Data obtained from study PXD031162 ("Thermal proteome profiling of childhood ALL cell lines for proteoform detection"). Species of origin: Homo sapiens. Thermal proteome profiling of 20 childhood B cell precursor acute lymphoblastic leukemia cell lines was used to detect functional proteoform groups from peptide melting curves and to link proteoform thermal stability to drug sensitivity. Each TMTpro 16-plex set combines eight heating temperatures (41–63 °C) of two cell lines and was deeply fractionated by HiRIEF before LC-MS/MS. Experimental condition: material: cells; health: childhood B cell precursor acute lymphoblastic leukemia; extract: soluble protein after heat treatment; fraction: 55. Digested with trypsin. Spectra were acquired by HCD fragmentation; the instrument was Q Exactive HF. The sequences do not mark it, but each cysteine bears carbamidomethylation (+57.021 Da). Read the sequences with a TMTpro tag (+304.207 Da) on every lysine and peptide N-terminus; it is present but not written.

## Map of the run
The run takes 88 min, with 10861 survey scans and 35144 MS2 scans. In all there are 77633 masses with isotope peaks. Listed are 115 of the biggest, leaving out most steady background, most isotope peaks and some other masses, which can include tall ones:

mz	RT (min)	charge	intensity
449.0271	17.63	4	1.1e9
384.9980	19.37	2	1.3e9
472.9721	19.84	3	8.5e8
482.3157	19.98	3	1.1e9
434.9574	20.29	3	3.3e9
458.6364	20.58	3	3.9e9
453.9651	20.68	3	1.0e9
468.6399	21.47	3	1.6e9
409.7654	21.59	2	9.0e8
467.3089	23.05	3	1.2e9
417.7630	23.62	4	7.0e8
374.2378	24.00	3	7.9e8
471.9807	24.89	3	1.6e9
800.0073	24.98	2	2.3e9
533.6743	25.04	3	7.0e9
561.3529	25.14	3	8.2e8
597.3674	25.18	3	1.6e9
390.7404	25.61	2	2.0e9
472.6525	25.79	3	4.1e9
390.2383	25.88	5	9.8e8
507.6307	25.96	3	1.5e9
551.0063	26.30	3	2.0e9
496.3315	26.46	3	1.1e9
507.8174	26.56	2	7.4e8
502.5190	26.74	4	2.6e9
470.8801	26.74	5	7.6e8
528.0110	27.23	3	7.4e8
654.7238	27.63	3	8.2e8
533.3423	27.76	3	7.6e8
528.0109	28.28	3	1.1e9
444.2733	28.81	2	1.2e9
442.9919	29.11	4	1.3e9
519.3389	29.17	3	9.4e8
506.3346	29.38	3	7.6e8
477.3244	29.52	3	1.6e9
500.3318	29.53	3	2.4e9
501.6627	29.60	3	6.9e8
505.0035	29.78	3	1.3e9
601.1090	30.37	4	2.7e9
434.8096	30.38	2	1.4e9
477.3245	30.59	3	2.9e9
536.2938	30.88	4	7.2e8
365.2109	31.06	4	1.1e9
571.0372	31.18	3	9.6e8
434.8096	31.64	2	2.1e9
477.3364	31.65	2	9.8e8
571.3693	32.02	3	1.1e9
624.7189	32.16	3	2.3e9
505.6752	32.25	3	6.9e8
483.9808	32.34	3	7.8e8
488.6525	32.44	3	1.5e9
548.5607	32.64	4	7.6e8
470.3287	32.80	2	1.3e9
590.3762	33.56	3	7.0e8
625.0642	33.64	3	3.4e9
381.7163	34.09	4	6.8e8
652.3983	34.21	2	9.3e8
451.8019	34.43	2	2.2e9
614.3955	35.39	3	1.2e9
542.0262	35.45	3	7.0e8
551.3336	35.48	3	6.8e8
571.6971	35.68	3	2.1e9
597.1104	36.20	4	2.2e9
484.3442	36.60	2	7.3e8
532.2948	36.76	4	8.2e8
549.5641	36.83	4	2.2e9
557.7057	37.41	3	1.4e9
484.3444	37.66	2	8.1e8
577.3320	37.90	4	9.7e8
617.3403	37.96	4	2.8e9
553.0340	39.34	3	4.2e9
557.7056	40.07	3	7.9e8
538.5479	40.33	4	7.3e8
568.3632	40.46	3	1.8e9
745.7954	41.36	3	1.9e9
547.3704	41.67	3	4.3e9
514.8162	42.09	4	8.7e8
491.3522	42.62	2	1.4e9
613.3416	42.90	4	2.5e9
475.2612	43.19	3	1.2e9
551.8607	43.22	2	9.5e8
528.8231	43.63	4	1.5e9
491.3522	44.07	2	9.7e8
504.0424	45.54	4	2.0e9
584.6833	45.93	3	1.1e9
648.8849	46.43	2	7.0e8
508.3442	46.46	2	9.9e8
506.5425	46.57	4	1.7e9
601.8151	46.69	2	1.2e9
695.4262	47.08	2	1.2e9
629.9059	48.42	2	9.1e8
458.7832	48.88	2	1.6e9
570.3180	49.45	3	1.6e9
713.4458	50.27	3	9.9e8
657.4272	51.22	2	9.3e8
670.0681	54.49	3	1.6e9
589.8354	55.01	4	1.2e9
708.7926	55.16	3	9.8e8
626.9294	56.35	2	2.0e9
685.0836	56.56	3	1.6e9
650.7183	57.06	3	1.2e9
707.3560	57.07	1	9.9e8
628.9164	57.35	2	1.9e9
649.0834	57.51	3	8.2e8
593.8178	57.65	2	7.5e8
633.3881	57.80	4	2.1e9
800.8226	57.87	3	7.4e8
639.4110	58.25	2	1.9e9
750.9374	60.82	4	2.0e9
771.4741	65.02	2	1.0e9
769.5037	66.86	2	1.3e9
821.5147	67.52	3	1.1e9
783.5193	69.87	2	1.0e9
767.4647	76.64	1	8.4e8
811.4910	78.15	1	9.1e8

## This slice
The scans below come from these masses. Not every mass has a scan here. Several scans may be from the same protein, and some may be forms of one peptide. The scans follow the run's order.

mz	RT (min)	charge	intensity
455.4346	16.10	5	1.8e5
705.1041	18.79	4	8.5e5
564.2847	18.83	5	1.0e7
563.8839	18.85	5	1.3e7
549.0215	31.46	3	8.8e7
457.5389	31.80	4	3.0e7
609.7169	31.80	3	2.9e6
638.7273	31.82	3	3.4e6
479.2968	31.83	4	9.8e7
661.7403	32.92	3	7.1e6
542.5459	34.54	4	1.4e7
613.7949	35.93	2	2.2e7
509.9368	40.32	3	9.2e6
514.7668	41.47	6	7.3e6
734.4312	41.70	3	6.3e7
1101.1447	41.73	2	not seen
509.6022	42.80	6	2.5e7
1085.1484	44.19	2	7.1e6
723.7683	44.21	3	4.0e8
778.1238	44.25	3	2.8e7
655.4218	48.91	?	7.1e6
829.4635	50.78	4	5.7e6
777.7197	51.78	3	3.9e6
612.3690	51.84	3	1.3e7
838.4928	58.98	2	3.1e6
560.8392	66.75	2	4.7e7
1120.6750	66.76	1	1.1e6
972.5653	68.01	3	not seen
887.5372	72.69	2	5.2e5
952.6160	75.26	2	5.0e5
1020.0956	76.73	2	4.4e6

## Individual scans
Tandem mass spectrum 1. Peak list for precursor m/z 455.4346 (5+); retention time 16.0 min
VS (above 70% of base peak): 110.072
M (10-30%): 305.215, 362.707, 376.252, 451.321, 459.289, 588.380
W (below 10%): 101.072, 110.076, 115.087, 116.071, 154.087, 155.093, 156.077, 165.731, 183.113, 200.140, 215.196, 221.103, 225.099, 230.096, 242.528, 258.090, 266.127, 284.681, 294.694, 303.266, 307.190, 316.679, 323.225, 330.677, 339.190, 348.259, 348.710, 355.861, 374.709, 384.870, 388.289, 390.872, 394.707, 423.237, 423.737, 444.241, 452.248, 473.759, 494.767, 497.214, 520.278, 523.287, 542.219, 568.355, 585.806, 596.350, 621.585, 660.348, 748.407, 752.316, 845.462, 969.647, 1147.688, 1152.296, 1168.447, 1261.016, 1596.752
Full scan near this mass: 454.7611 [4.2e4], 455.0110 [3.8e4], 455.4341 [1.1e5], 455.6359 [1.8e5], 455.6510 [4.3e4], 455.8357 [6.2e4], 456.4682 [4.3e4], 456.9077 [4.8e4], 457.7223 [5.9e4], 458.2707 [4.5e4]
Identified fragments:
| m/z | ion |
|---|---|
| 110.07 | imm. H |
| 451.32 | y1 |
| 376.25 | b1 |
| 459.29 | b2-CH4SO |
| 588.38 | y2 |
| 305.22 | cleaved tag |
| 225.10 | internal SH |
| 374.71 | y3^2 |
| 294.69 | y2^2 |
| 394.71 | b4^2 |
| 523.29 | b2 |
| 101.07 | imm. Q |
| 230.10 | internal PC-CO |
| 473.76 | y5^2 |
| 330.68 | b3^2 |
| 748.41 | y3 |
| 845.46 | y4 |
| 660.35 | b3 |
| 596.35 | b3-CH4SO |
| 266.13 | internal HQ |
| 258.09 | internal PC |
| 494.77 | b6^2 |
| 348.26 | a1 |
| 444.24 | b5^2 |
| 423.24 | y4^2 |
| 390.87 | y7^3 |
| 585.81 | y7^2 |
Candidate: AM(ox)HQVTDSHTPCHK
ID confidence: very high

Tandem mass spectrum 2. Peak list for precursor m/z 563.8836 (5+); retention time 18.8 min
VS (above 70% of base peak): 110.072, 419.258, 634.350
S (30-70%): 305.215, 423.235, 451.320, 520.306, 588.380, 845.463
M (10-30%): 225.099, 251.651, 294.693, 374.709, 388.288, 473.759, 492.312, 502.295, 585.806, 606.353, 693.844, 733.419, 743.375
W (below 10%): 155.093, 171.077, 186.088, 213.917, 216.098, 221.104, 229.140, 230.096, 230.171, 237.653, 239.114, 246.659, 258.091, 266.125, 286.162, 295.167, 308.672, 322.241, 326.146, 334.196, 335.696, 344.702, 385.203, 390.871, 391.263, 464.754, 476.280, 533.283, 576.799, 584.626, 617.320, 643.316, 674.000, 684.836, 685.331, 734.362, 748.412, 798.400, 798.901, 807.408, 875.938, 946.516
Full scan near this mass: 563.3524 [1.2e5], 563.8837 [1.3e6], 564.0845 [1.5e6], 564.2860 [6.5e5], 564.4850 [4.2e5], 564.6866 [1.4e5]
Against scan 1, the neutral mass is about 542.24 Da heavier. The peaks in common include scan 1's y2^2, y3, y3^2, y4, y4^2, y5^2, y7^2 and y7^3.
Identified fragments:
| m/z | ion |
|---|---|
| 110.07 | imm. H |
| 634.35 | b3 |
| 419.26 | b1 |
| 520.31 | b2 |
| 423.24 | y4^2 |
| 451.32 | y1 |
| 845.46 | y4 |
| 305.22 | cleaved tag |
| 588.38 | y2 |
| 294.69 | y2^2 |
| 473.76 | y5^2 |
| 502.30 | b2-H2O |
| 374.71 | y3^2 |
| 225.10 | internal SH |
| 743.38 | y10^2 |
| 585.81 | y7^2 |
| 693.84 | y9^2 |
| 492.31 | a2 |
| 606.35 | a3 |
| 733.42 | b4 |
| 258.09 | internal PC |
| 685.33 | y9-NH3^2 |
| 266.13 | internal HQ |
| 798.90 | y11-NH3^2 |
| 326.15 | internal SHT |
| 216.10 | internal TN |
| 391.26 | a1 |
| 684.84 | y9-H2O^2 |
| 946.52 | y5 |
| 221.10 | internal HT-H2O |
| 390.87 | y7^3 |
| 748.41 | y3 |
| 875.94 | y12^2 |
| 807.41 | y11^2 |
| 798.40 | y11-H2O^2 |
| 230.10 | internal PC-CO |
| 186.09 | internal NA |
| 617.32 | b3-NH3 |
| 643.32 | y8^2 |
| 239.11 | internal HT |
| 533.28 | y6-H2O^2 |
| 576.80 | y7-H2O^2 |
| 464.75 | y5-H2O^2 |
Candidate: NTNVNAM(ox)HQVTDSHTPCHK
ID confidence: very high

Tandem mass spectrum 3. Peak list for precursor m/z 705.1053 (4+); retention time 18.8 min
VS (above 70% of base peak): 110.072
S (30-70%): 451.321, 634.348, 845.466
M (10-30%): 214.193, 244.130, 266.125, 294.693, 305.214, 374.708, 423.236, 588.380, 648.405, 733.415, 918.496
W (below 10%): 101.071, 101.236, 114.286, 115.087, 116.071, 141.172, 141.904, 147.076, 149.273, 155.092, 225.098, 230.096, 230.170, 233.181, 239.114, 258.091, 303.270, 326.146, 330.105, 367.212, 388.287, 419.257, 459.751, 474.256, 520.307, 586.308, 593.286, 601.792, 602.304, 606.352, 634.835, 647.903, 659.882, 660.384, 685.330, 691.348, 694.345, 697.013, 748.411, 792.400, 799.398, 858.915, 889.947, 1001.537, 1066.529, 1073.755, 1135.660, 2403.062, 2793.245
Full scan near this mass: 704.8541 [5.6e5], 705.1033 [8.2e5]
Identified fragments:
| m/z | ion |
|---|---|
| 110.07 | imm. H |
| 451.32 | y1 |
| 634.35 | b3 |
| 845.47 | y4 |
| 588.38 | y2 |
| 423.24 | y4^2 |
| 733.42 | b4 |
| 305.21 | cleaved tag |
| 918.50 | b6 |
| 266.13 | internal HQ |
| 294.69 | y2^2 |
| 374.71 | y3^2 |
| 748.41 | y3 |
| 258.09 | internal PC |
| 419.26 | b1 |
| 230.10 | internal PC-CO |
| 225.10 | internal SH |
| 101.07 | imm. Q |
| 606.35 | a3 |
| 520.31 | b2 |
| 685.33 | y9-NH3^2 |
| 326.15 | internal SHT |
| 593.29 | b8-NH3^2 |
| 1001.54 | b7-CH4SO |
| 601.79 | b8^2 |
| 239.11 | internal HT |
Candidate: NTNVNAM(ox)HQVTDSHTPCHK via the M+2 peak
ID confidence: very high

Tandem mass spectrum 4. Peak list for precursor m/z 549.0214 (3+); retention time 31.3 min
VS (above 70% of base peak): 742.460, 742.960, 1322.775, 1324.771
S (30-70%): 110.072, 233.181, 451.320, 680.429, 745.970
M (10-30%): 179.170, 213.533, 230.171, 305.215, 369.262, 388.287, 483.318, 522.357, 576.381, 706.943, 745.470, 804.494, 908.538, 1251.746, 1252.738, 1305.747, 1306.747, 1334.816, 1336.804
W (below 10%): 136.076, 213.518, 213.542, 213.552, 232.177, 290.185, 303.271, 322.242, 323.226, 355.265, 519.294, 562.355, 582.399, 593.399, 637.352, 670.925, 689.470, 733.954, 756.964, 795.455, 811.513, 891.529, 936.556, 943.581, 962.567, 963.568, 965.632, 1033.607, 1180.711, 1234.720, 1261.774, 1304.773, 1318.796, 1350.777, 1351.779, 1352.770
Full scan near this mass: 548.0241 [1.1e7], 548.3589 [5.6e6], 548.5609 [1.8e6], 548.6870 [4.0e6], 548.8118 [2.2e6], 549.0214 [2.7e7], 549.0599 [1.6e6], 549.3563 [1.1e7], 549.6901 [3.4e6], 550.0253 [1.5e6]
Identified fragments:
| m/z | ion |
|---|---|
| 451.32 | y1 |
| 680.43 | y4 |
| 305.22 | cleaved tag |
| 908.54 | y6 |
| 483.32 | b3^2 |
| 522.36 | y2 |
| 369.26 | b1^2 |
| 795.46 | y5 |
| 562.36 | b5^2 |
| 965.63 | b3 |
| 593.40 | y3 |
Candidate: KLDSAAK
ID confidence: very high

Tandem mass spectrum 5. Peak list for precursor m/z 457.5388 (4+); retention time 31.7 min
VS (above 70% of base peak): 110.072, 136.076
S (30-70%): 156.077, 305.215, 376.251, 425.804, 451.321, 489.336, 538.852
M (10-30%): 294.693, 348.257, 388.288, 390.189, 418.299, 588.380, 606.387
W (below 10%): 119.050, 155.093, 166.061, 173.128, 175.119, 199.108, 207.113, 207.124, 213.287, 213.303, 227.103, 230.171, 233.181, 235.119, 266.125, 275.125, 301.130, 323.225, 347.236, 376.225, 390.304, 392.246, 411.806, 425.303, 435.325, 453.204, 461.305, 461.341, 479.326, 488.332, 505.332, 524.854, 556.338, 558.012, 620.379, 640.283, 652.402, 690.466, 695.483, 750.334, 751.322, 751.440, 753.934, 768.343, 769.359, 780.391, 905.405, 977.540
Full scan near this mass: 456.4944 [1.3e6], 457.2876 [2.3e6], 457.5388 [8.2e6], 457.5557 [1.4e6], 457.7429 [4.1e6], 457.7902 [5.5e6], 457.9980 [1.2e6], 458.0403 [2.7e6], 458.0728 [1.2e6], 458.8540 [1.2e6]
Identified fragments:
| m/z | ion |
|---|---|
| 110.07 | imm. H |
| 136.08 | imm. Y |
| 451.32 | y1 |
| 425.80 | b2^2 |
| 305.22 | cleaved tag |
| 538.85 | b4^2 |
| 294.69 | y2^2 |
| 588.38 | y2 |
| 418.30 | b1 |
| 227.10 | internal PE |
| 620.38 | b5^2 |
| 977.54 | y5 |
| 751.44 | y3 |
| 376.23 | y3^2 |
| 301.13 | internal YH |
| 199.11 | internal PE-CO |
| 390.30 | a1 |
Candidate: LKPEYHK
ID confidence: high

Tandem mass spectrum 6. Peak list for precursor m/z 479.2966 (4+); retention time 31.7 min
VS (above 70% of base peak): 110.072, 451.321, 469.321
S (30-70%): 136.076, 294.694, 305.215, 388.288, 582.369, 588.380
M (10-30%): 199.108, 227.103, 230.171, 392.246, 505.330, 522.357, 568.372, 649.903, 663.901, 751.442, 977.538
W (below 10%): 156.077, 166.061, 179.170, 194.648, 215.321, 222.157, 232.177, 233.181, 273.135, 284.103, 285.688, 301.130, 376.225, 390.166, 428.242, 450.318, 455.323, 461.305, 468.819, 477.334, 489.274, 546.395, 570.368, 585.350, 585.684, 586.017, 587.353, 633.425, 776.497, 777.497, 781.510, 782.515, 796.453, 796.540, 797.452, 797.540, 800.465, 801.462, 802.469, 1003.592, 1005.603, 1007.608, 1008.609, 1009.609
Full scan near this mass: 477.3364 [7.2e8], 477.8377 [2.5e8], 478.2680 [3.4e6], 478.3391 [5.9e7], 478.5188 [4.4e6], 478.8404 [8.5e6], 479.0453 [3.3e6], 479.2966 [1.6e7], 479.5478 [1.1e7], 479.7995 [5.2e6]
Compared with scan 5, this peptide measures about 87.03 Da heavier. The two peak together, so the shorter may have broken off the longer in the ion source. Shared peaks include that scan's y1, y2, y2^2, y3, y3^2 and y5. Shifted by that mass, divided by the ion's charge: scan 5's b1 to 505.33 (b2 here), b2^2 to 469.32 (b3^2 here), b4^2 to 582.37 (b5^2 here), b5^2 to 663.90 (b6^2 here).
Identified fragments:
| m/z | ion |
|---|---|
| 451.32 | y1 |
| 110.07 | imm. H |
| 469.32 | b3^2 |
| 582.37 | b5^2 |
| 294.69 | y2^2 |
| 305.22 | cleaved tag |
| 136.08 | imm. Y |
| 588.38 | y2 |
| 392.25 | b1 |
| 977.54 | y5 |
| 227.10 | internal PE |
| 663.90 | b6^2 |
| 751.44 | y3 |
| 505.33 | b2 |
| 199.11 | internal PE-CO |
| 301.13 | internal YH |
| 376.23 | y3^2 |
| 489.27 | y5^2 |
| 273.14 | internal YH-CO |
| 390.17 | internal PEY |
| 477.33 | a2 |
| 570.37 | y2-H2O |
| 546.40 | internal LK |
Candidate: SLKPEYHK
ID confidence: very high

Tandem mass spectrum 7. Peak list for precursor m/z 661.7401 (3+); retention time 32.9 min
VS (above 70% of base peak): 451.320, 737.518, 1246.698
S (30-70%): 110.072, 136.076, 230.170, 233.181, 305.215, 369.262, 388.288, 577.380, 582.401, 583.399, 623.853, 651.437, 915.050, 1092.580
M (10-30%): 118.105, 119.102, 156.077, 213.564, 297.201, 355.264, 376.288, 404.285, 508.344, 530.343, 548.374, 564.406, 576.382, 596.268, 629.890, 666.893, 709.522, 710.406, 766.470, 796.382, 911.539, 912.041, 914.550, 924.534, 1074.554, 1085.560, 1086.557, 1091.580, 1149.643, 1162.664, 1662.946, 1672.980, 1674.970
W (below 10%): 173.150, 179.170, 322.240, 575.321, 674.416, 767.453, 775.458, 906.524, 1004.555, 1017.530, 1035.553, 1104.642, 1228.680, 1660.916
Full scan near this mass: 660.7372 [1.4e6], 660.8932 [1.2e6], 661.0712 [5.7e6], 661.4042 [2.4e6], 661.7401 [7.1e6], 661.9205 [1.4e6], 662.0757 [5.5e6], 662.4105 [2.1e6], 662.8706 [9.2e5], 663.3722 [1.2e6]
Identified fragments:
| m/z | ion |
|---|---|
| 1246.70 | y9 |
| 737.52 | b1 |
| 451.32 | y1 |
| 305.22 | cleaved tag |
| 623.85 | y9^2 |
| 651.44 | y3 |
| 369.26 | b1^2 |
| 596.27 | internal PPQGTD |
| 924.53 | y6 |
| 1149.64 | y8 |
| 709.52 | a1 |
| 666.89 | b7^2 |
| 710.41 | b8^2 |
| 530.34 | b4^2 |
| 564.41 | y2 |
| 766.47 | y4 |
| 575.32 | y8^2 |
| 906.52 | y6-H2O |
| 1228.68 | y9-H2O |
Candidate: KPPQGTDSIK
ID confidence: very high

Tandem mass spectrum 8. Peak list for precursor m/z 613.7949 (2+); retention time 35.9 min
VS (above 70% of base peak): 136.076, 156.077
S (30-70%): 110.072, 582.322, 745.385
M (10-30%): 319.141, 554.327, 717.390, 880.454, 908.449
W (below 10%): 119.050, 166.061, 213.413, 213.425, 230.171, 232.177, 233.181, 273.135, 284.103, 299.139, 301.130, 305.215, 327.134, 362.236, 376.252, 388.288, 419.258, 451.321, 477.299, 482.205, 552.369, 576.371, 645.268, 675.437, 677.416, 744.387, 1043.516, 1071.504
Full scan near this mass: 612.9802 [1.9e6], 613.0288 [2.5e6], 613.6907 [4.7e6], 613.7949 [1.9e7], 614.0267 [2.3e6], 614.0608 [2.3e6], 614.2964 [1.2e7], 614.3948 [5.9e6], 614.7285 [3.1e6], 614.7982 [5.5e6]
Identified fragments:
| m/z | ion |
|---|---|
| 156.08 | y1 |
| 136.08 | imm. Y |
| 110.07 | imm. H |
| 745.39 | b4 |
| 582.32 | b3 |
| 908.45 | b5 |
| 717.39 | a4 |
| 319.14 | y2 |
| 554.33 | a3 |
| 880.45 | a5 |
| 301.13 | y2-H2O |
| 419.26 | b2 |
| 305.22 | cleaved tag |
| 362.24 | b1 |
| 1043.52 | a6 |
| 482.21 | y3 |
| 299.14 | internal YY-CO |
| 1071.50 | b6 |
| 645.27 | y4 |
| 327.13 | internal YY |
Candidate: GGYYYYH
ID confidence: very high

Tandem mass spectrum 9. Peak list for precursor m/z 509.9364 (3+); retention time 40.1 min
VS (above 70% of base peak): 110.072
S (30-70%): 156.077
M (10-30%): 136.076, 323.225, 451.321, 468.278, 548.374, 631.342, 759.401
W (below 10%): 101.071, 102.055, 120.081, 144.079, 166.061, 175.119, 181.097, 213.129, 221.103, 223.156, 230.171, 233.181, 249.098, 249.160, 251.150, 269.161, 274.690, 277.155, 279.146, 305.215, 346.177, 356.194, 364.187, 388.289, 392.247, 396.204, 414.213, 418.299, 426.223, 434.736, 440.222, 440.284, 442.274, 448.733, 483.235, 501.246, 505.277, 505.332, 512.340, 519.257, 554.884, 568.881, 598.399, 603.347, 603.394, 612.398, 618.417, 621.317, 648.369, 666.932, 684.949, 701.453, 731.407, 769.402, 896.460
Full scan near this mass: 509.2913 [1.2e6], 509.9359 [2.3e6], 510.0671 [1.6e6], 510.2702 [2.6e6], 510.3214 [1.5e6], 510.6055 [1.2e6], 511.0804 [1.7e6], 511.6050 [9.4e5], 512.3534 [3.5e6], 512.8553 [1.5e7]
Identified fragments:
| m/z | ion |
|---|---|
| 110.07 | imm. H |
| 156.08 | y1 |
| 759.40 | b3 |
| 468.28 | b1 |
| 136.08 | imm. Y |
| 631.34 | b2 |
| 448.73 | b4^2 |
| 305.22 | cleaved tag |
| 101.07 | imm. Q |
| 251.15 | y2-H2O |
| 519.26 | y4 |
| 440.28 | a1 |
| 269.16 | y2 |
| 731.41 | a3 |
| 505.28 | b5^2 |
| 356.19 | y3 |
| 603.35 | a2 |
| 364.19 | internal LYS |
| 346.18 | internal LYS-H2O |
| 440.22 | b4-NH3^2 |
| 896.46 | b4 |
| 277.16 | internal LY |
| 621.32 | b7-H2O^2 |
| 249.16 | internal LY-CO |
| 501.25 | y4-H2O |
| 414.21 | internal HLY |
| 769.40 | y6 |
Candidate: YYQHLYSIH
ID confidence: very high

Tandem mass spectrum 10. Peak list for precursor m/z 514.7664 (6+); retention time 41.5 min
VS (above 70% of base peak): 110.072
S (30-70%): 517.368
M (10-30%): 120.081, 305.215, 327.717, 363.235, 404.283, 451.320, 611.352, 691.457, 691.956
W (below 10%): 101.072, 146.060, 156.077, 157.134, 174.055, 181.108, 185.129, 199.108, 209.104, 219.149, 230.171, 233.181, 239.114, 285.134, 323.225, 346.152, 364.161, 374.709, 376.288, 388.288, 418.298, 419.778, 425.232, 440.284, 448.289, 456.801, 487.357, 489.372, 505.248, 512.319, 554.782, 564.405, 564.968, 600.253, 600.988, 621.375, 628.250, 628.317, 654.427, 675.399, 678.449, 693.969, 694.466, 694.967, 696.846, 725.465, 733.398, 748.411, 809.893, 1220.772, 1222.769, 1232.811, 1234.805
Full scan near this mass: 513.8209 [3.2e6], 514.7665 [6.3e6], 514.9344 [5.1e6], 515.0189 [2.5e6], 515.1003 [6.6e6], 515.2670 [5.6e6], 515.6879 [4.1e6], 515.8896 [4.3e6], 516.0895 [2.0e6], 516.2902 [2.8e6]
Identified fragments:
| m/z | ion |
|---|---|
| 110.07 | imm. H |
| 517.37 | b2 |
| 404.28 | b1 |
| 120.08 | imm. F |
| 451.32 | y1 |
| 327.72 | b3^2 |
| 611.35 | y2 |
| 305.22 | cleaved tag |
| 363.24 | b4^2 |
| 157.13 | internal AL-CO |
| 376.29 | a1 |
| 374.71 | y3^2 |
| 505.25 | y5^2 |
| 554.78 | y6^2 |
| 809.89 | y10^2 |
| 748.41 | y3 |
| 209.10 | internal HA |
| 654.43 | b3 |
| 364.16 | internal HPE |
| 239.11 | internal TH |
| 419.78 | b5^2 |
| 628.32 | y7^2 |
| 185.13 | internal AL |
| 448.29 | b6^2 |
| 696.85 | y8^2 |
| 425.23 | y4^2 |
| 489.37 | a2 |
| 346.15 | internal HPE-H2O |
| 512.32 | b7^2 |
| 285.13 | internal HF |
| 733.40 | b10^2 |
| 725.47 | b4 |
| 181.11 | internal HA-CO |
| 101.07 | imm. Q |
Candidate: VIHALGQSW(diox)HPEHFVCTHCK
ID confidence: high

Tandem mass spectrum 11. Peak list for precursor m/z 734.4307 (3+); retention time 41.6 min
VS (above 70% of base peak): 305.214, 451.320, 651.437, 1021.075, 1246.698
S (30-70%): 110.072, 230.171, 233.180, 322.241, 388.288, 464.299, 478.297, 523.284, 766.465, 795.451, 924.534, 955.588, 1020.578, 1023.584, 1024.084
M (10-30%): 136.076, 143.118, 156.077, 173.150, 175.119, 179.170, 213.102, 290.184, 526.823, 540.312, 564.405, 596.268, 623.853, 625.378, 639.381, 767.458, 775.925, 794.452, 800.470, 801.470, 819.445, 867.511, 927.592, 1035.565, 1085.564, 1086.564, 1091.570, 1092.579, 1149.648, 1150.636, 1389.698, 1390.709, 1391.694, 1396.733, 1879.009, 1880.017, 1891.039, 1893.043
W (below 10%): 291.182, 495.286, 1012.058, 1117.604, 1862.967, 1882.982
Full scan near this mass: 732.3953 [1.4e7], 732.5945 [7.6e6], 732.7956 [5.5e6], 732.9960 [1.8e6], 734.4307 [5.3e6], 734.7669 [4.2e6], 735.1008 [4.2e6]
Relative to scan 7, this peptide measures about 218.07 Da heavier. Recurring here: that scan's y1, y2, y3, y4, y6, y8, y9 and y9^2. Moved by the same mass, divided by the ion's charge: scan 7's b1 to 955.59 (b2 here), b1^2 to 478.30 (b2^2 here), b4^2 to 639.38 (b5^2 here), b7^2 to 775.93 (b8^2 here), b8^2 to 819.45 (b9^2 here).
Identified fragments:
| m/z | ion |
|---|---|
| 451.32 | y1 |
| 651.44 | y3 |
| 1246.70 | y9 |
| 305.21 | cleaved tag |
| 523.28 | b1 |
| 478.30 | b2^2 |
| 955.59 | b2 |
| 924.53 | y6 |
| 766.47 | y4 |
| 623.85 | y9^2 |
| 596.27 | internal PPQGTD |
| 1149.65 | y8 |
| 775.93 | b8^2 |
| 927.59 | a2 |
| 564.41 | y2 |
| 819.45 | b9^2 |
| 639.38 | b5^2 |
| 867.51 | y5 |
| 1035.57 | y7-NH3 |
| 526.82 | b3^2 |
| 495.29 | a1 |
Candidate: W(diox)KPPQGTDSIK
ID confidence: high

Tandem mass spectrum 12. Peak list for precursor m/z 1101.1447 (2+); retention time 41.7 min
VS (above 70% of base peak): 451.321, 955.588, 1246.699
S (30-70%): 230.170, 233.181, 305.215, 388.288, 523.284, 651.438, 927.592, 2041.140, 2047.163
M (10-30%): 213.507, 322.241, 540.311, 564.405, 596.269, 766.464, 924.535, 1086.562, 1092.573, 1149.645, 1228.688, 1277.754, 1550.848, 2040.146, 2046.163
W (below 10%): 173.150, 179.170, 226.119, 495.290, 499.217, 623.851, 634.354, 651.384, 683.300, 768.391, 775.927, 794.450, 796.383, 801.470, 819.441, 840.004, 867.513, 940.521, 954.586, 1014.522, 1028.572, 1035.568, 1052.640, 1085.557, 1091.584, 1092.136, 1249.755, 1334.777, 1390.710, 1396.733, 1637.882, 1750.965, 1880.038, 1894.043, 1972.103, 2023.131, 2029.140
Same neutral mass as scan 11, at another charge and at about the same time. Recurring here: scan 11's y2, y3, y4, y5, y6, y8, y9 and y9^2.
Identified fragments:
| m/z | ion |
|---|---|
| 955.59 | b2 |
| 1246.70 | y9 |
| 451.32 | y1 |
| 651.44 | y3 |
| 927.59 | a2 |
| 305.22 | cleaved tag |
| 523.28 | b1 |
| 1149.65 | y8 |
| 924.54 | y6 |
| 596.27 | internal PPQGTD |
| 1550.85 | b8 |
| 766.46 | y4 |
| 564.41 | y2 |
| 1277.75 | b5 |
| 1228.69 | y9-H2O |
| 1750.97 | b10 |
| 623.85 | y9^2 |
| 867.51 | y5 |
| 495.29 | a1 |
| 1052.64 | b3 |
| 1035.57 | y7-NH3 |
| 1249.76 | a5 |
| 775.93 | b8^2 |
| 1092.14 | p-H2O^2 |
| 1637.88 | b9 |
| 840.00 | y10^2 |
| 819.44 | b9^2 |
| 1334.78 | b6 |
| 226.12 | internal PQ |
| 499.22 | internal PQGTD |
Candidate: W(diox)KPPQGTDSIK
ID confidence: high

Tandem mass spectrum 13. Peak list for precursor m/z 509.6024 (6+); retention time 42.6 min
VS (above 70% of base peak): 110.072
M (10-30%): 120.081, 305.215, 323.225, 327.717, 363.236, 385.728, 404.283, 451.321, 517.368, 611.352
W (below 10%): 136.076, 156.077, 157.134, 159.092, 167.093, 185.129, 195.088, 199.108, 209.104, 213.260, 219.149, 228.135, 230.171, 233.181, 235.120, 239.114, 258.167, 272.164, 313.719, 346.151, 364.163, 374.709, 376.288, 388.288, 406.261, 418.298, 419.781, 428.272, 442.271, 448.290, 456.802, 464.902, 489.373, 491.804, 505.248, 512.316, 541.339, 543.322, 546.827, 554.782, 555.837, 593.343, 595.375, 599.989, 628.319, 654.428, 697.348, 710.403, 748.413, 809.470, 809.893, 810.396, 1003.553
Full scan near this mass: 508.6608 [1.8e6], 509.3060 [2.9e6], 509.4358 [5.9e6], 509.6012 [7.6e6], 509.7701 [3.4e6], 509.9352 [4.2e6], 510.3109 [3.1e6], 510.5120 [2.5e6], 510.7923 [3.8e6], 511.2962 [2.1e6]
Identified fragments:
| m/z | ion |
|---|---|
| 110.07 | imm. H |
| 517.37 | b2 |
| 305.22 | cleaved tag |
| 404.28 | b1 |
| 120.08 | imm. F |
| 327.72 | b3^2 |
| 611.35 | y2 |
| 451.32 | y1 |
| 363.24 | b4^2 |
| 159.09 | imm. W |
| 157.13 | internal AL-CO |
| 374.71 | y3^2 |
| 376.29 | a1 |
| 505.25 | y5^2 |
| 810.40 | y10^2+i |
| 593.34 | y2-H2O |
| 546.83 | b8-H2O^2 |
| 364.16 | internal HPE |
| 346.15 | internal HPE-H2O |
| 654.43 | b3 |
| 809.89 | y10^2 |
| 448.29 | b6^2 |
| 748.41 | y3 |
| 628.32 | y7^2 |
| 555.84 | b8^2 |
| 512.32 | b7^2 |
| 235.12 | internal HP |
| 209.10 | internal HA |
| 554.78 | y6^2 |
| 419.78 | b5^2 |
| 185.13 | internal AL |
| 239.11 | internal TH |
| 489.37 | a2 |
| 464.90 | y8^3 |
Candidate: VIHALGQSWHPEHFVCTHCK via the M+1 peak
ID confidence: very high

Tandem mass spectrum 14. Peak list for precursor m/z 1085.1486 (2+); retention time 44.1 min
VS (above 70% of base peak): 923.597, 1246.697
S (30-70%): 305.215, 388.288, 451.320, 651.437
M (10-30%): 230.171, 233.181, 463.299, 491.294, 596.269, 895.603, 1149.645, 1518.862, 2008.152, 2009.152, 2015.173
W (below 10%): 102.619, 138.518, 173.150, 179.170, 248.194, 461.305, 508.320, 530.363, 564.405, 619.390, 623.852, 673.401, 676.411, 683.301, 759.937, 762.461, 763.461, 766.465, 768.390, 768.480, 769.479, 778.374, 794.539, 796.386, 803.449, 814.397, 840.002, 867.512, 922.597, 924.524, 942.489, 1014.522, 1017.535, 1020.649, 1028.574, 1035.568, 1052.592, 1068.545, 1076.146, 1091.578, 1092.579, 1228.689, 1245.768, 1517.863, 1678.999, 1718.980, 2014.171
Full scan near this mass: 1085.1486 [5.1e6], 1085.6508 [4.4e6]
Against scan 11, the neutral mass is about 31.99 Da lighter. Recurring here: that scan's y1, y2, y3, y4, y5, y8, y9 and y9^2. Moved by the same mass, divided by the ion's charge: that scan's b1 to 491.29, b2 to 923.60, b8^2 to 759.94, b9^2 to 803.45.
Identified fragments:
| m/z | ion |
|---|---|
| 923.60 | b2 |
| 1246.70 | y9 |
| 451.32 | y1 |
| 305.22 | cleaved tag |
| 651.44 | y3 |
| 491.29 | b1 |
| 895.60 | a2 |
| 1149.65 | y8 |
| 463.30 | a1 |
| 596.27 | internal PPQGTD |
| 1518.86 | b8 |
| 1228.69 | y9-H2O |
| 623.85 | y9^2 |
| 840.00 | y10^2 |
| 564.41 | y2 |
| 766.47 | y4 |
| 1052.59 | y7 |
| 1679.00 | y10 |
| 1035.57 | y7-NH3 |
| 530.36 | internal KP |
| 867.51 | y5 |
| 1245.77 | b5 |
| 1718.98 | b10 |
| 1076.15 | p-H2O^2 |
| 759.94 | b8^2 |
| 803.45 | b9^2 |
| 1020.65 | b3 |
Candidate: WKPPQGTDSIK
ID confidence: very high

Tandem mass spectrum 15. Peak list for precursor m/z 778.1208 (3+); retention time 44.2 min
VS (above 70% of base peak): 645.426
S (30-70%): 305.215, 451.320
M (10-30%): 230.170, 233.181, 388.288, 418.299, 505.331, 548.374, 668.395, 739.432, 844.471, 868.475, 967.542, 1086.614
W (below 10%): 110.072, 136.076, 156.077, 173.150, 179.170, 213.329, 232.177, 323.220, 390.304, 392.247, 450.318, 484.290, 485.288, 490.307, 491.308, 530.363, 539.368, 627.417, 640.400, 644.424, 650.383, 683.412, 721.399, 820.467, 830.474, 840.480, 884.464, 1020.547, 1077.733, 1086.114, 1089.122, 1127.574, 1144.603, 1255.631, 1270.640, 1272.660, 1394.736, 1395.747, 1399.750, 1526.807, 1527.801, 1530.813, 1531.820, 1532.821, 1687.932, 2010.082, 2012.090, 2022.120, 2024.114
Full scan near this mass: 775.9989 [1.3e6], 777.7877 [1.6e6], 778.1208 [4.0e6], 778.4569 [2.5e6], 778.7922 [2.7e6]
Identified fragments:
| m/z | ion |
|---|---|
| 645.43 | y3 |
| 451.32 | y1 |
| 305.22 | cleaved tag |
| 548.37 | y2 |
| 868.48 | b5 |
| 418.30 | b1 |
| 844.47 | b9^2 |
| 967.54 | b6 |
| 739.43 | b4 |
| 505.33 | b2 |
| 668.40 | b3 |
| 390.30 | a1 |
| 1255.63 | b8 |
| 1127.57 | b7 |
| 721.40 | internal CQK |
| 136.08 | imm. Y |
| 539.37 | y4^2 |
| 840.48 | a5 |
| 683.41 | y6^2 |
| 1077.73 | y4 |
| 650.38 | b3-H2O |
| 627.42 | y3-H2O |
| 640.40 | a3 |
| 820.47 | internal VCQK |
| 323.22 | y3^2 |
| 530.36 | y2-H2O |
| 1687.93 | b9 |
Candidate: LSYAEVCQKPPK
ID confidence: very high

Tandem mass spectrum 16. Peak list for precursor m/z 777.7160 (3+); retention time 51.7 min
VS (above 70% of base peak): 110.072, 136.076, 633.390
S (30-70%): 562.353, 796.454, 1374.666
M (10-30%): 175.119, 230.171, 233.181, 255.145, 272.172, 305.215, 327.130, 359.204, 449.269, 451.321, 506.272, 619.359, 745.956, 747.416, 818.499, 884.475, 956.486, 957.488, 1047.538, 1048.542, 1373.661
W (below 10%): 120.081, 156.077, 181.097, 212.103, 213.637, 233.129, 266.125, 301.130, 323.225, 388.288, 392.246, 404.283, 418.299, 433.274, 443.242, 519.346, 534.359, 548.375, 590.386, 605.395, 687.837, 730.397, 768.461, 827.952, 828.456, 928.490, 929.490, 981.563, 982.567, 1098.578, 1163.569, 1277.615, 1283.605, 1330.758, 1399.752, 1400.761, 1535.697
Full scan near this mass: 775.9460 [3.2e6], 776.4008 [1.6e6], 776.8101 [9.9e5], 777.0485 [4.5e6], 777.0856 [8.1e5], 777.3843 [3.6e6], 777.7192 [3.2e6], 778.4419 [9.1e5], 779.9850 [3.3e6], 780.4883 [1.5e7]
Identified fragments:
| m/z | ion |
|---|---|
| 136.08 | imm. Y |
| 633.39 | b4 |
| 110.07 | imm. H |
| 562.35 | b3 |
| 796.45 | b5 |
| 747.42 | y6 |
| 619.36 | y5 |
| 884.48 | y7 |
| 1048.54 | y8+i |
| 305.22 | cleaved tag |
| 506.27 | y4 |
| 449.27 | b2 |
| 957.49 | b6+i |
| 175.12 | y1 |
| 255.15 | y2-NH3 |
| 359.20 | y3 |
| 272.17 | y2 |
| 1047.54 | y8 |
| 956.49 | b6 |
| 929.49 | a6+i |
| 534.36 | a3 |
| 768.46 | a5 |
| 301.13 | internal YH |
| 392.25 | b1 |
| 120.08 | imm. F |
| 605.40 | a4 |
| 928.49 | a6 |
| 266.13 | internal HQ |
| 730.40 | y6-NH3 |
Candidate: SGLAYCPN(deam)DYHQLFSPR via the M+1 peak
ID confidence: moderate
Next best: SGLAYCPNDYHQLFSPR via the M+2 peak - very low
A deamidated peptide is hard to tell from a heavier isotope of the unmodified one.

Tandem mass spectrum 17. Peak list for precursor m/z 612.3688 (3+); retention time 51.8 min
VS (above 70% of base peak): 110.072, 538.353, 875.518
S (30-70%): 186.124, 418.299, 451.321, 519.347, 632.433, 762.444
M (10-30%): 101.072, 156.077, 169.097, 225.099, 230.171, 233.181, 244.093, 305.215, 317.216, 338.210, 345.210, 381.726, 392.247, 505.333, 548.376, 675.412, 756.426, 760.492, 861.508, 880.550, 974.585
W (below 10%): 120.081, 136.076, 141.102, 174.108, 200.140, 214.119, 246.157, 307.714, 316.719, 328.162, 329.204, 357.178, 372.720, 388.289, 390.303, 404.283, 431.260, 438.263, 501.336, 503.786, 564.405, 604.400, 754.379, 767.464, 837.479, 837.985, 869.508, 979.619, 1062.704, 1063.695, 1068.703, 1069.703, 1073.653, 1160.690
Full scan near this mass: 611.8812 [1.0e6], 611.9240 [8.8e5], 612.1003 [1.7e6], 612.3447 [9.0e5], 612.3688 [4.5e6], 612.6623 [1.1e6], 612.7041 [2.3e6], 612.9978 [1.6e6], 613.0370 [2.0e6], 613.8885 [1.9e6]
Identified fragments:
| m/z | ion |
|---|---|
| 110.07 | imm. H |
| 875.52 | b5 |
| 538.35 | y2 |
| 451.32 | y1 |
| 418.30 | b1 |
| 519.35 | b2 |
| 762.44 | y4 |
| 632.43 | b3 |
| 675.41 | y3 |
| 338.21 | y3^2 |
| 225.10 | internal SH |
| 305.22 | cleaved tag |
| 974.59 | b6 |
| 244.09 | internal QD |
| 381.73 | y4^2 |
| 760.49 | b4 |
| 861.51 | y5 |
| 101.07 | imm. Q |
| 390.30 | a1 |
| 1073.65 | b7 |
| 329.20 | y3-H2O^2 |
| 372.72 | y4-H2O^2 |
| 431.26 | y5^2 |
| 501.34 | b2-H2O |
| 1160.69 | b8 |
| 357.18 | internal LQD |
Candidate: ITLQDVVSHSK
ID confidence: very high

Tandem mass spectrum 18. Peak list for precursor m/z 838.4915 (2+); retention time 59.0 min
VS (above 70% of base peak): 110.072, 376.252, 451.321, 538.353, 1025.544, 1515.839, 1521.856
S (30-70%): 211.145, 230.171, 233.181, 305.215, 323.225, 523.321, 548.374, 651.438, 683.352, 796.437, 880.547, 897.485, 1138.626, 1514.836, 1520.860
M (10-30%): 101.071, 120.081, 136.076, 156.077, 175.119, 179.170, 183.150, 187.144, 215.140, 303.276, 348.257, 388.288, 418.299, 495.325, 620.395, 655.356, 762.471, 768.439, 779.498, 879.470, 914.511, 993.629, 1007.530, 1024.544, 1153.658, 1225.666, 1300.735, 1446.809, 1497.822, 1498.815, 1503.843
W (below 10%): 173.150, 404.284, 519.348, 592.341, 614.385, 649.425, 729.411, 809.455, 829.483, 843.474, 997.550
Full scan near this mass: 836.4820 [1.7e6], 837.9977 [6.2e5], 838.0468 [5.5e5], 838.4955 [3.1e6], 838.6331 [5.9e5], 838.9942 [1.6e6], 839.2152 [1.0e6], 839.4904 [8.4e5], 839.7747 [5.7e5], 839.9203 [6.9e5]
Identified fragments:
| m/z | ion |
|---|---|
| 376.25 | b1 |
| 451.32 | y1 |
| 538.35 | y2 |
| 1025.54 | b6 |
| 305.22 | cleaved tag |
| 683.35 | b3 |
| 651.44 | y3 |
| 523.32 | b2 |
| 880.55 | y5 |
| 796.44 | b4 |
| 897.49 | b5 |
| 1138.63 | b7 |
| 779.50 | y4 |
| 120.08 | imm. F |
| 215.14 | internal LT |
| 348.26 | a1 |
| 1225.67 | b8 |
| 1300.74 | y8 |
| 655.36 | a3 |
| 187.14 | internal LT-CO |
| 1153.66 | y7 |
| 1007.53 | b6-H2O |
| 993.63 | y6 |
| 879.47 | b5-H2O |
| 768.44 | a4 |
| 762.47 | y4-NH3 |
| 495.33 | a2 |
| 101.07 | imm. Q |
| 997.55 | a6 |
| 829.48 | p-H2O^2 |
Candidate: AFCLTQLSK
ID confidence: very high

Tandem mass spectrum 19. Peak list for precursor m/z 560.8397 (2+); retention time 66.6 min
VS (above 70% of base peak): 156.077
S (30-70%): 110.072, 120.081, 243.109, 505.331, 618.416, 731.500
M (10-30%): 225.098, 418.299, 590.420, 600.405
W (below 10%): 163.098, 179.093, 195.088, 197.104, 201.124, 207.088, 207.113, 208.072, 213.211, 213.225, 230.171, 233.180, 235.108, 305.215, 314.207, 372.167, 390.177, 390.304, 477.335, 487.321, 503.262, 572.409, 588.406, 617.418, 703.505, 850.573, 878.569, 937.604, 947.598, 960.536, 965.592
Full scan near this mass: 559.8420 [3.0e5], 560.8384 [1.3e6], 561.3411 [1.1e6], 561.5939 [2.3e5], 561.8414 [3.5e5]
Identified fragments:
| m/z | ion |
|---|---|
| 156.08 | y1 |
| 618.42 | b3 |
| 110.07 | imm. H |
| 731.50 | b4 |
| 505.33 | b2 |
| 243.11 | y2 |
| 120.08 | imm. F |
| 225.10 | y2-H2O |
| 418.30 | b1 |
| 600.41 | b3-H2O |
| 590.42 | a3 |
| 390.18 | y3 |
| 878.57 | b5 |
| 703.51 | a4 |
| 487.32 | b2-H2O |
| 390.30 | a1 |
| 305.22 | cleaved tag |
| 850.57 | a5 |
| 372.17 | y3-H2O |
| 965.59 | b6 |
| 947.60 | b6-H2O |
| 503.26 | y4 |
| 477.34 | a2 |
| 235.11 | internal FS |
| 207.11 | internal FS-CO |
| 314.21 | internal SLI |
| 937.60 | a6 |
| 201.12 | internal SL |
Candidate: LSLIFSH
ID confidence: very high

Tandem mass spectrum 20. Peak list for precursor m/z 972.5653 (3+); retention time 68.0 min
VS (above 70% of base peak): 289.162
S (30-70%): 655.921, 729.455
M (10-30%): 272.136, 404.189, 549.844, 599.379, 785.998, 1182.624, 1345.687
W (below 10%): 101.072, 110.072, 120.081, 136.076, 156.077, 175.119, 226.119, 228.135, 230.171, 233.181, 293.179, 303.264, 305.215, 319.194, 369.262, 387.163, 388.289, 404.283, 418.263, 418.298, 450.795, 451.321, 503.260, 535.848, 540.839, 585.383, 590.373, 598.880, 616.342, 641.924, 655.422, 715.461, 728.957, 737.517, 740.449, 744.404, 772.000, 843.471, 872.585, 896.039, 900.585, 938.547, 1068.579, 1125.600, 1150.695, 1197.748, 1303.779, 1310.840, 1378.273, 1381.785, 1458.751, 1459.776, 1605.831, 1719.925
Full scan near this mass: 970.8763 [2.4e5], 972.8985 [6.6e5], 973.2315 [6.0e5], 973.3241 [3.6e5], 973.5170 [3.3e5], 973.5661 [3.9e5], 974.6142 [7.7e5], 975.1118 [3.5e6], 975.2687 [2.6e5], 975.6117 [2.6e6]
Identified fragments:
| m/z | ion |
|---|---|
| 289.16 | y2 |
| 655.92 | b6^2 |
| 729.46 | b7^2 |
| 599.38 | b5^2 |
| 549.84 | b4^2 |
| 1345.69 | y12 |
| 404.19 | y3 |
| 1182.62 | y11 |
| 786.00 | b8^2 |
| 272.14 | y2-NH3 |
| 450.80 | b2^2 |
| 175.12 | y1 |
| 737.52 | b1 |
| 136.08 | imm. Y |
| 120.08 | imm. F |
| 226.12 | internal PQ |
| 1068.58 | y9 |
| 900.59 | b2 |
| 1125.60 | y10 |
| 744.40 | y6 |
| 1605.83 | y14 |
| 305.22 | cleaved tag |
| 369.26 | b1^2 |
| 1310.84 | b6 |
| 503.26 | y4 |
| 616.34 | y5 |
| 843.47 | y7 |
| 590.37 | b5-H2O^2 |
| 896.04 | b10^2 |
| 1197.75 | b5 |
| 387.16 | y3-NH3 |
| 540.84 | b4-H2O^2 |
| 101.07 | imm. Q |
| 228.14 | internal QV |
| 872.59 | a2 |
Candidate: KYPTVLFIYGGPQVQLVN(deam)NR
ID confidence: very high

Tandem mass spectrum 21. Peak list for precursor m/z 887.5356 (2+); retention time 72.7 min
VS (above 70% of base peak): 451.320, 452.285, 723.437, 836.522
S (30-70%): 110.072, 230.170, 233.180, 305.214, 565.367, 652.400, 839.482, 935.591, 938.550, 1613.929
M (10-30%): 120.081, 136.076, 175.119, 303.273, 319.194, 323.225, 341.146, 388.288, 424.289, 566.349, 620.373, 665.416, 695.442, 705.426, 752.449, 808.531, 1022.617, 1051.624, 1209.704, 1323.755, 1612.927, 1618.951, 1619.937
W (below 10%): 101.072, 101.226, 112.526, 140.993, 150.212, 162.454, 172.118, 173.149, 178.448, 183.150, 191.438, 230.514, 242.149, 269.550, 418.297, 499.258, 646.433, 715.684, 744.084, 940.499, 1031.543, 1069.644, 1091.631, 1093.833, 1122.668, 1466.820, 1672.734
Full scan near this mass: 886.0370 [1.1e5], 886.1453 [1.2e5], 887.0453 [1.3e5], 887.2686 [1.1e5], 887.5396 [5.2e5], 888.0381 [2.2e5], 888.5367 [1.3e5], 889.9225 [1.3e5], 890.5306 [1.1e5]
Identified fragments:
| m/z | ion |
|---|---|
| 451.32 | y1 |
| 452.29 | b1 |
| 723.44 | b4 |
| 836.52 | b5 |
| 565.37 | b2 |
| 839.48 | y5 |
| 305.21 | cleaved tag |
| 938.55 | y6 |
| 935.59 | b6 |
| 652.40 | b3 |
| 566.35 | y2 |
| 120.08 | imm. F |
| 424.29 | a1 |
| 1323.76 | b10 |
| 1209.70 | y9 |
| 665.42 | y3 |
| 1051.62 | y7 |
| 752.45 | y4 |
| 705.43 | b4-H2O |
| 1022.62 | b7 |
| 695.44 | a4 |
| 808.53 | a5 |
| 1122.67 | y8 |
Candidate: FLSAIVSSVDK
ID confidence: very high

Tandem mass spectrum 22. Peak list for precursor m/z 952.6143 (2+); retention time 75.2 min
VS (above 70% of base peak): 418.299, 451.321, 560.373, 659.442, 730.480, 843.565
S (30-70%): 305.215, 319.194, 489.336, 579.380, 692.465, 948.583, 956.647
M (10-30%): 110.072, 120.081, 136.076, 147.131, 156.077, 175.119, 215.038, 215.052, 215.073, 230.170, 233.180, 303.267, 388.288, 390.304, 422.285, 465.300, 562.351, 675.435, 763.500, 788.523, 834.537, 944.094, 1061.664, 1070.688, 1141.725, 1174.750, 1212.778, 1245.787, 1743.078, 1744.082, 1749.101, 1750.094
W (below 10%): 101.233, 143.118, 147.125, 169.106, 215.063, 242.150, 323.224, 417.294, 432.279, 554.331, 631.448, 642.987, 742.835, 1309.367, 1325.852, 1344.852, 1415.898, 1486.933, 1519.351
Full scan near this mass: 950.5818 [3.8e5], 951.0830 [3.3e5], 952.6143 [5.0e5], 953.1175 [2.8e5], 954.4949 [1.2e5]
Identified fragments:
| m/z | ion |
|---|---|
| 730.48 | b5 |
| 560.37 | b3 |
| 451.32 | y1 |
| 418.30 | b1 |
| 843.57 | b6 |
| 659.44 | b4 |
| 579.38 | y2 |
| 489.34 | b2 |
| 305.22 | cleaved tag |
| 948.58 | y6 |
| 956.65 | b7 |
| 692.47 | y3 |
| 562.35 | y2-NH3 |
| 763.50 | y4 |
| 1061.66 | y7 |
| 834.54 | y5 |
| 390.30 | a1 |
| 1141.73 | b9 |
| 1245.79 | y9 |
| 1070.69 | b8 |
| 675.44 | y3-NH3 |
| 1174.75 | y8 |
| 944.09 | p-NH3^2 |
| 1344.85 | y10 |
| 1486.93 | y12 |
| 631.45 | a4 |
| 1415.90 | y11 |
| 1325.85 | b11 |
| 242.15 | internal IQ |
Candidate: LAAVALINAAIQK
ID confidence: very high

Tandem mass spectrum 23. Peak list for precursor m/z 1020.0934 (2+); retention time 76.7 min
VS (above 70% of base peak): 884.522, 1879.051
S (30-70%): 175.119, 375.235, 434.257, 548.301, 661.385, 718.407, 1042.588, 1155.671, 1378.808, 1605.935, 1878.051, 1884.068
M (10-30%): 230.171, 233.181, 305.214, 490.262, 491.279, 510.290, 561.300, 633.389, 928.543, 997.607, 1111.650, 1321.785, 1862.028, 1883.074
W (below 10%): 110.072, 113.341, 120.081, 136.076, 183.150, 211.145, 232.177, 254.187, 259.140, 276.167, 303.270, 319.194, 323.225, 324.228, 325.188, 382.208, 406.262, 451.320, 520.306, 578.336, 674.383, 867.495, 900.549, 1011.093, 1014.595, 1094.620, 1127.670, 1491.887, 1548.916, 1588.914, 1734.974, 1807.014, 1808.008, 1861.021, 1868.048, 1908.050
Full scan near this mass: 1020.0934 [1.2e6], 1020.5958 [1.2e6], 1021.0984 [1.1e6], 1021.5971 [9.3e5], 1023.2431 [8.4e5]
Identified fragments:
| m/z | ion |
|---|---|
| 884.52 | y8 |
| 375.24 | y3 |
| 434.26 | b1 |
| 661.39 | b4 |
| 718.41 | b5 |
| 1378.81 | y13 |
| 1042.59 | b8 |
| 1155.67 | b9 |
| 548.30 | b3 |
| 1605.94 | y16 |
| 175.12 | y1 |
| 1321.79 | y12 |
| 633.39 | a4 |
| 491.28 | b2 |
| 1111.65 | y10 |
| 997.61 | y9 |
| 928.54 | b7 |
| 305.21 | cleaved tag |
| 561.30 | y5 |
| 490.26 | y4 |
| 510.29 | internal PLLAD |
| 1011.09 | p-H2O^2 |
| 406.26 | a1 |
| 1548.92 | y15 |
| 211.15 | internal PL |
| 1491.89 | y14 |
| 674.38 | y6 |
| 324.23 | internal IPL |
| 276.17 | y2 |
| 900.55 | a7 |
| 259.14 | y2-NH3 |
| 1014.60 | a8 |
| 382.21 | internal GPLN |
| 325.19 | internal PLN |
| 520.31 | a3 |
| 867.50 | y8-NH3 |
| 1094.62 | y10-NH3 |
| 1127.67 | a9 |
| 183.15 | internal PL-CO |
| 1588.91 | y16-NH3 |
Candidate: EGGLGPLNIPLLADVTR
ID confidence: very high

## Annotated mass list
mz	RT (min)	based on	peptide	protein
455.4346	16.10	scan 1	AM(ox)HQVTDSHTPCHK	URI1
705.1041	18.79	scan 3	NTNVNAM(ox)HQVTDSHTPCHK via the M+2 peak	URI1
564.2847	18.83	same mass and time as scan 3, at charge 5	NTNVNAM(ox)HQVTDSHTPCHK via the M+2 peak	URI1
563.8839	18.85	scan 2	NTNVNAM(ox)HQVTDSHTPCHK	URI1
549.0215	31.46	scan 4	KLDSAAK	DCTN1
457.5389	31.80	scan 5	LKPEYHK	PHF3
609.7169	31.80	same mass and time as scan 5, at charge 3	LKPEYHK	PHF3
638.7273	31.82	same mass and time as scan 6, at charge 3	SLKPEYHK	PHF3
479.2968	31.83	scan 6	SLKPEYHK	PHF3
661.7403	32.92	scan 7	KPPQGTDSIK	PUF60
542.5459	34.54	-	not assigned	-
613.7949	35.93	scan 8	GGYYYYH	IQGAP1
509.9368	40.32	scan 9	YYQHLYSIH	DCTN1
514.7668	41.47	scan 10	VIHALGQSW(diox)HPEHFVCTHCK	LPXN
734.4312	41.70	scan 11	W(diox)KPPQGTDSIK	PUF60
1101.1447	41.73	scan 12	W(diox)KPPQGTDSIK	PUF60
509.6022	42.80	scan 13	VIHALGQSWHPEHFVCTHCK via the M+1 peak	LPXN
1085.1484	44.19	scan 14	WKPPQGTDSIK	PUF60
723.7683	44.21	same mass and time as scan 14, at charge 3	WKPPQGTDSIK	PUF60
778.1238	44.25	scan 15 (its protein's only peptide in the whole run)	LSYAEVCQKPPK	LARP4 (rests on one peptide)
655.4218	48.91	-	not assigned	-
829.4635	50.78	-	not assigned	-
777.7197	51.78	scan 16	SGLAYCPN(deam)DYHQLFSPR via the M+1 peak (uncertain)	LPXN
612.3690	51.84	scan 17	ITLQDVVSHSK	IQGAP1
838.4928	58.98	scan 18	AFCLTQLSK	LPXN
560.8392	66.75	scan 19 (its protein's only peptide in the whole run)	LSLIFSH	CBL (or a close relative) (rests on one peptide)
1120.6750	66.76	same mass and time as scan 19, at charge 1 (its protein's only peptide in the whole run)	LSLIFSH	CBL (or a close relative) (rests on one peptide)
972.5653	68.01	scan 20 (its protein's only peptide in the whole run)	KYPTVLFIYGGPQVQLVN(deam)NR	DPP8 (rests on one peptide)
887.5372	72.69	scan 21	FLSAIVSSVDK	IQGAP1
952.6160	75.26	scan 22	LAAVALINAAIQK	IQGAP1
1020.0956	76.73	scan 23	EGGLGPLNIPLLADVTR	PRDX2

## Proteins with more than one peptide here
- Scans 1, 2 and 3: 2 peptides of Unconventional prefoldin RPB5 interactor 1 (URI1, O94763). These scans cover residues 252-270 of its 535 residues.
- Scans 4 and 9: 2 peptides of Dynactin subunit 1 (DCTN1, Q14203). These scans cover residues 726-734 and 979-985 of its 1278 residues.
- Scans 5 and 6: 2 peptides of PHD finger protein 3 (PHF3, Q92576). These scans cover residues 188-195 of its 2039 residues.
- Scans 7, 11, 12 and 14: 2 peptides of Poly(U)-binding-splicing factor PUF60 (PUF60, Q9UHX1). These scans cover residues 33-43 of its 559 residues.
- Scans 8, 17, 21 and 22: 4 peptides of Ras GTPase-activating-like protein IQGAP1 (IQGAP1, P46940). These scans cover residues 389-401, 692-698, 925-935 and 1145-1155 of its 1657 residues.
- Scans 10, 13, 16 and 18: 3 peptides of Leupaxin (LPXN, O60711). These scans cover residues 163-182, 194-210 and 356-364 of its 386 residues.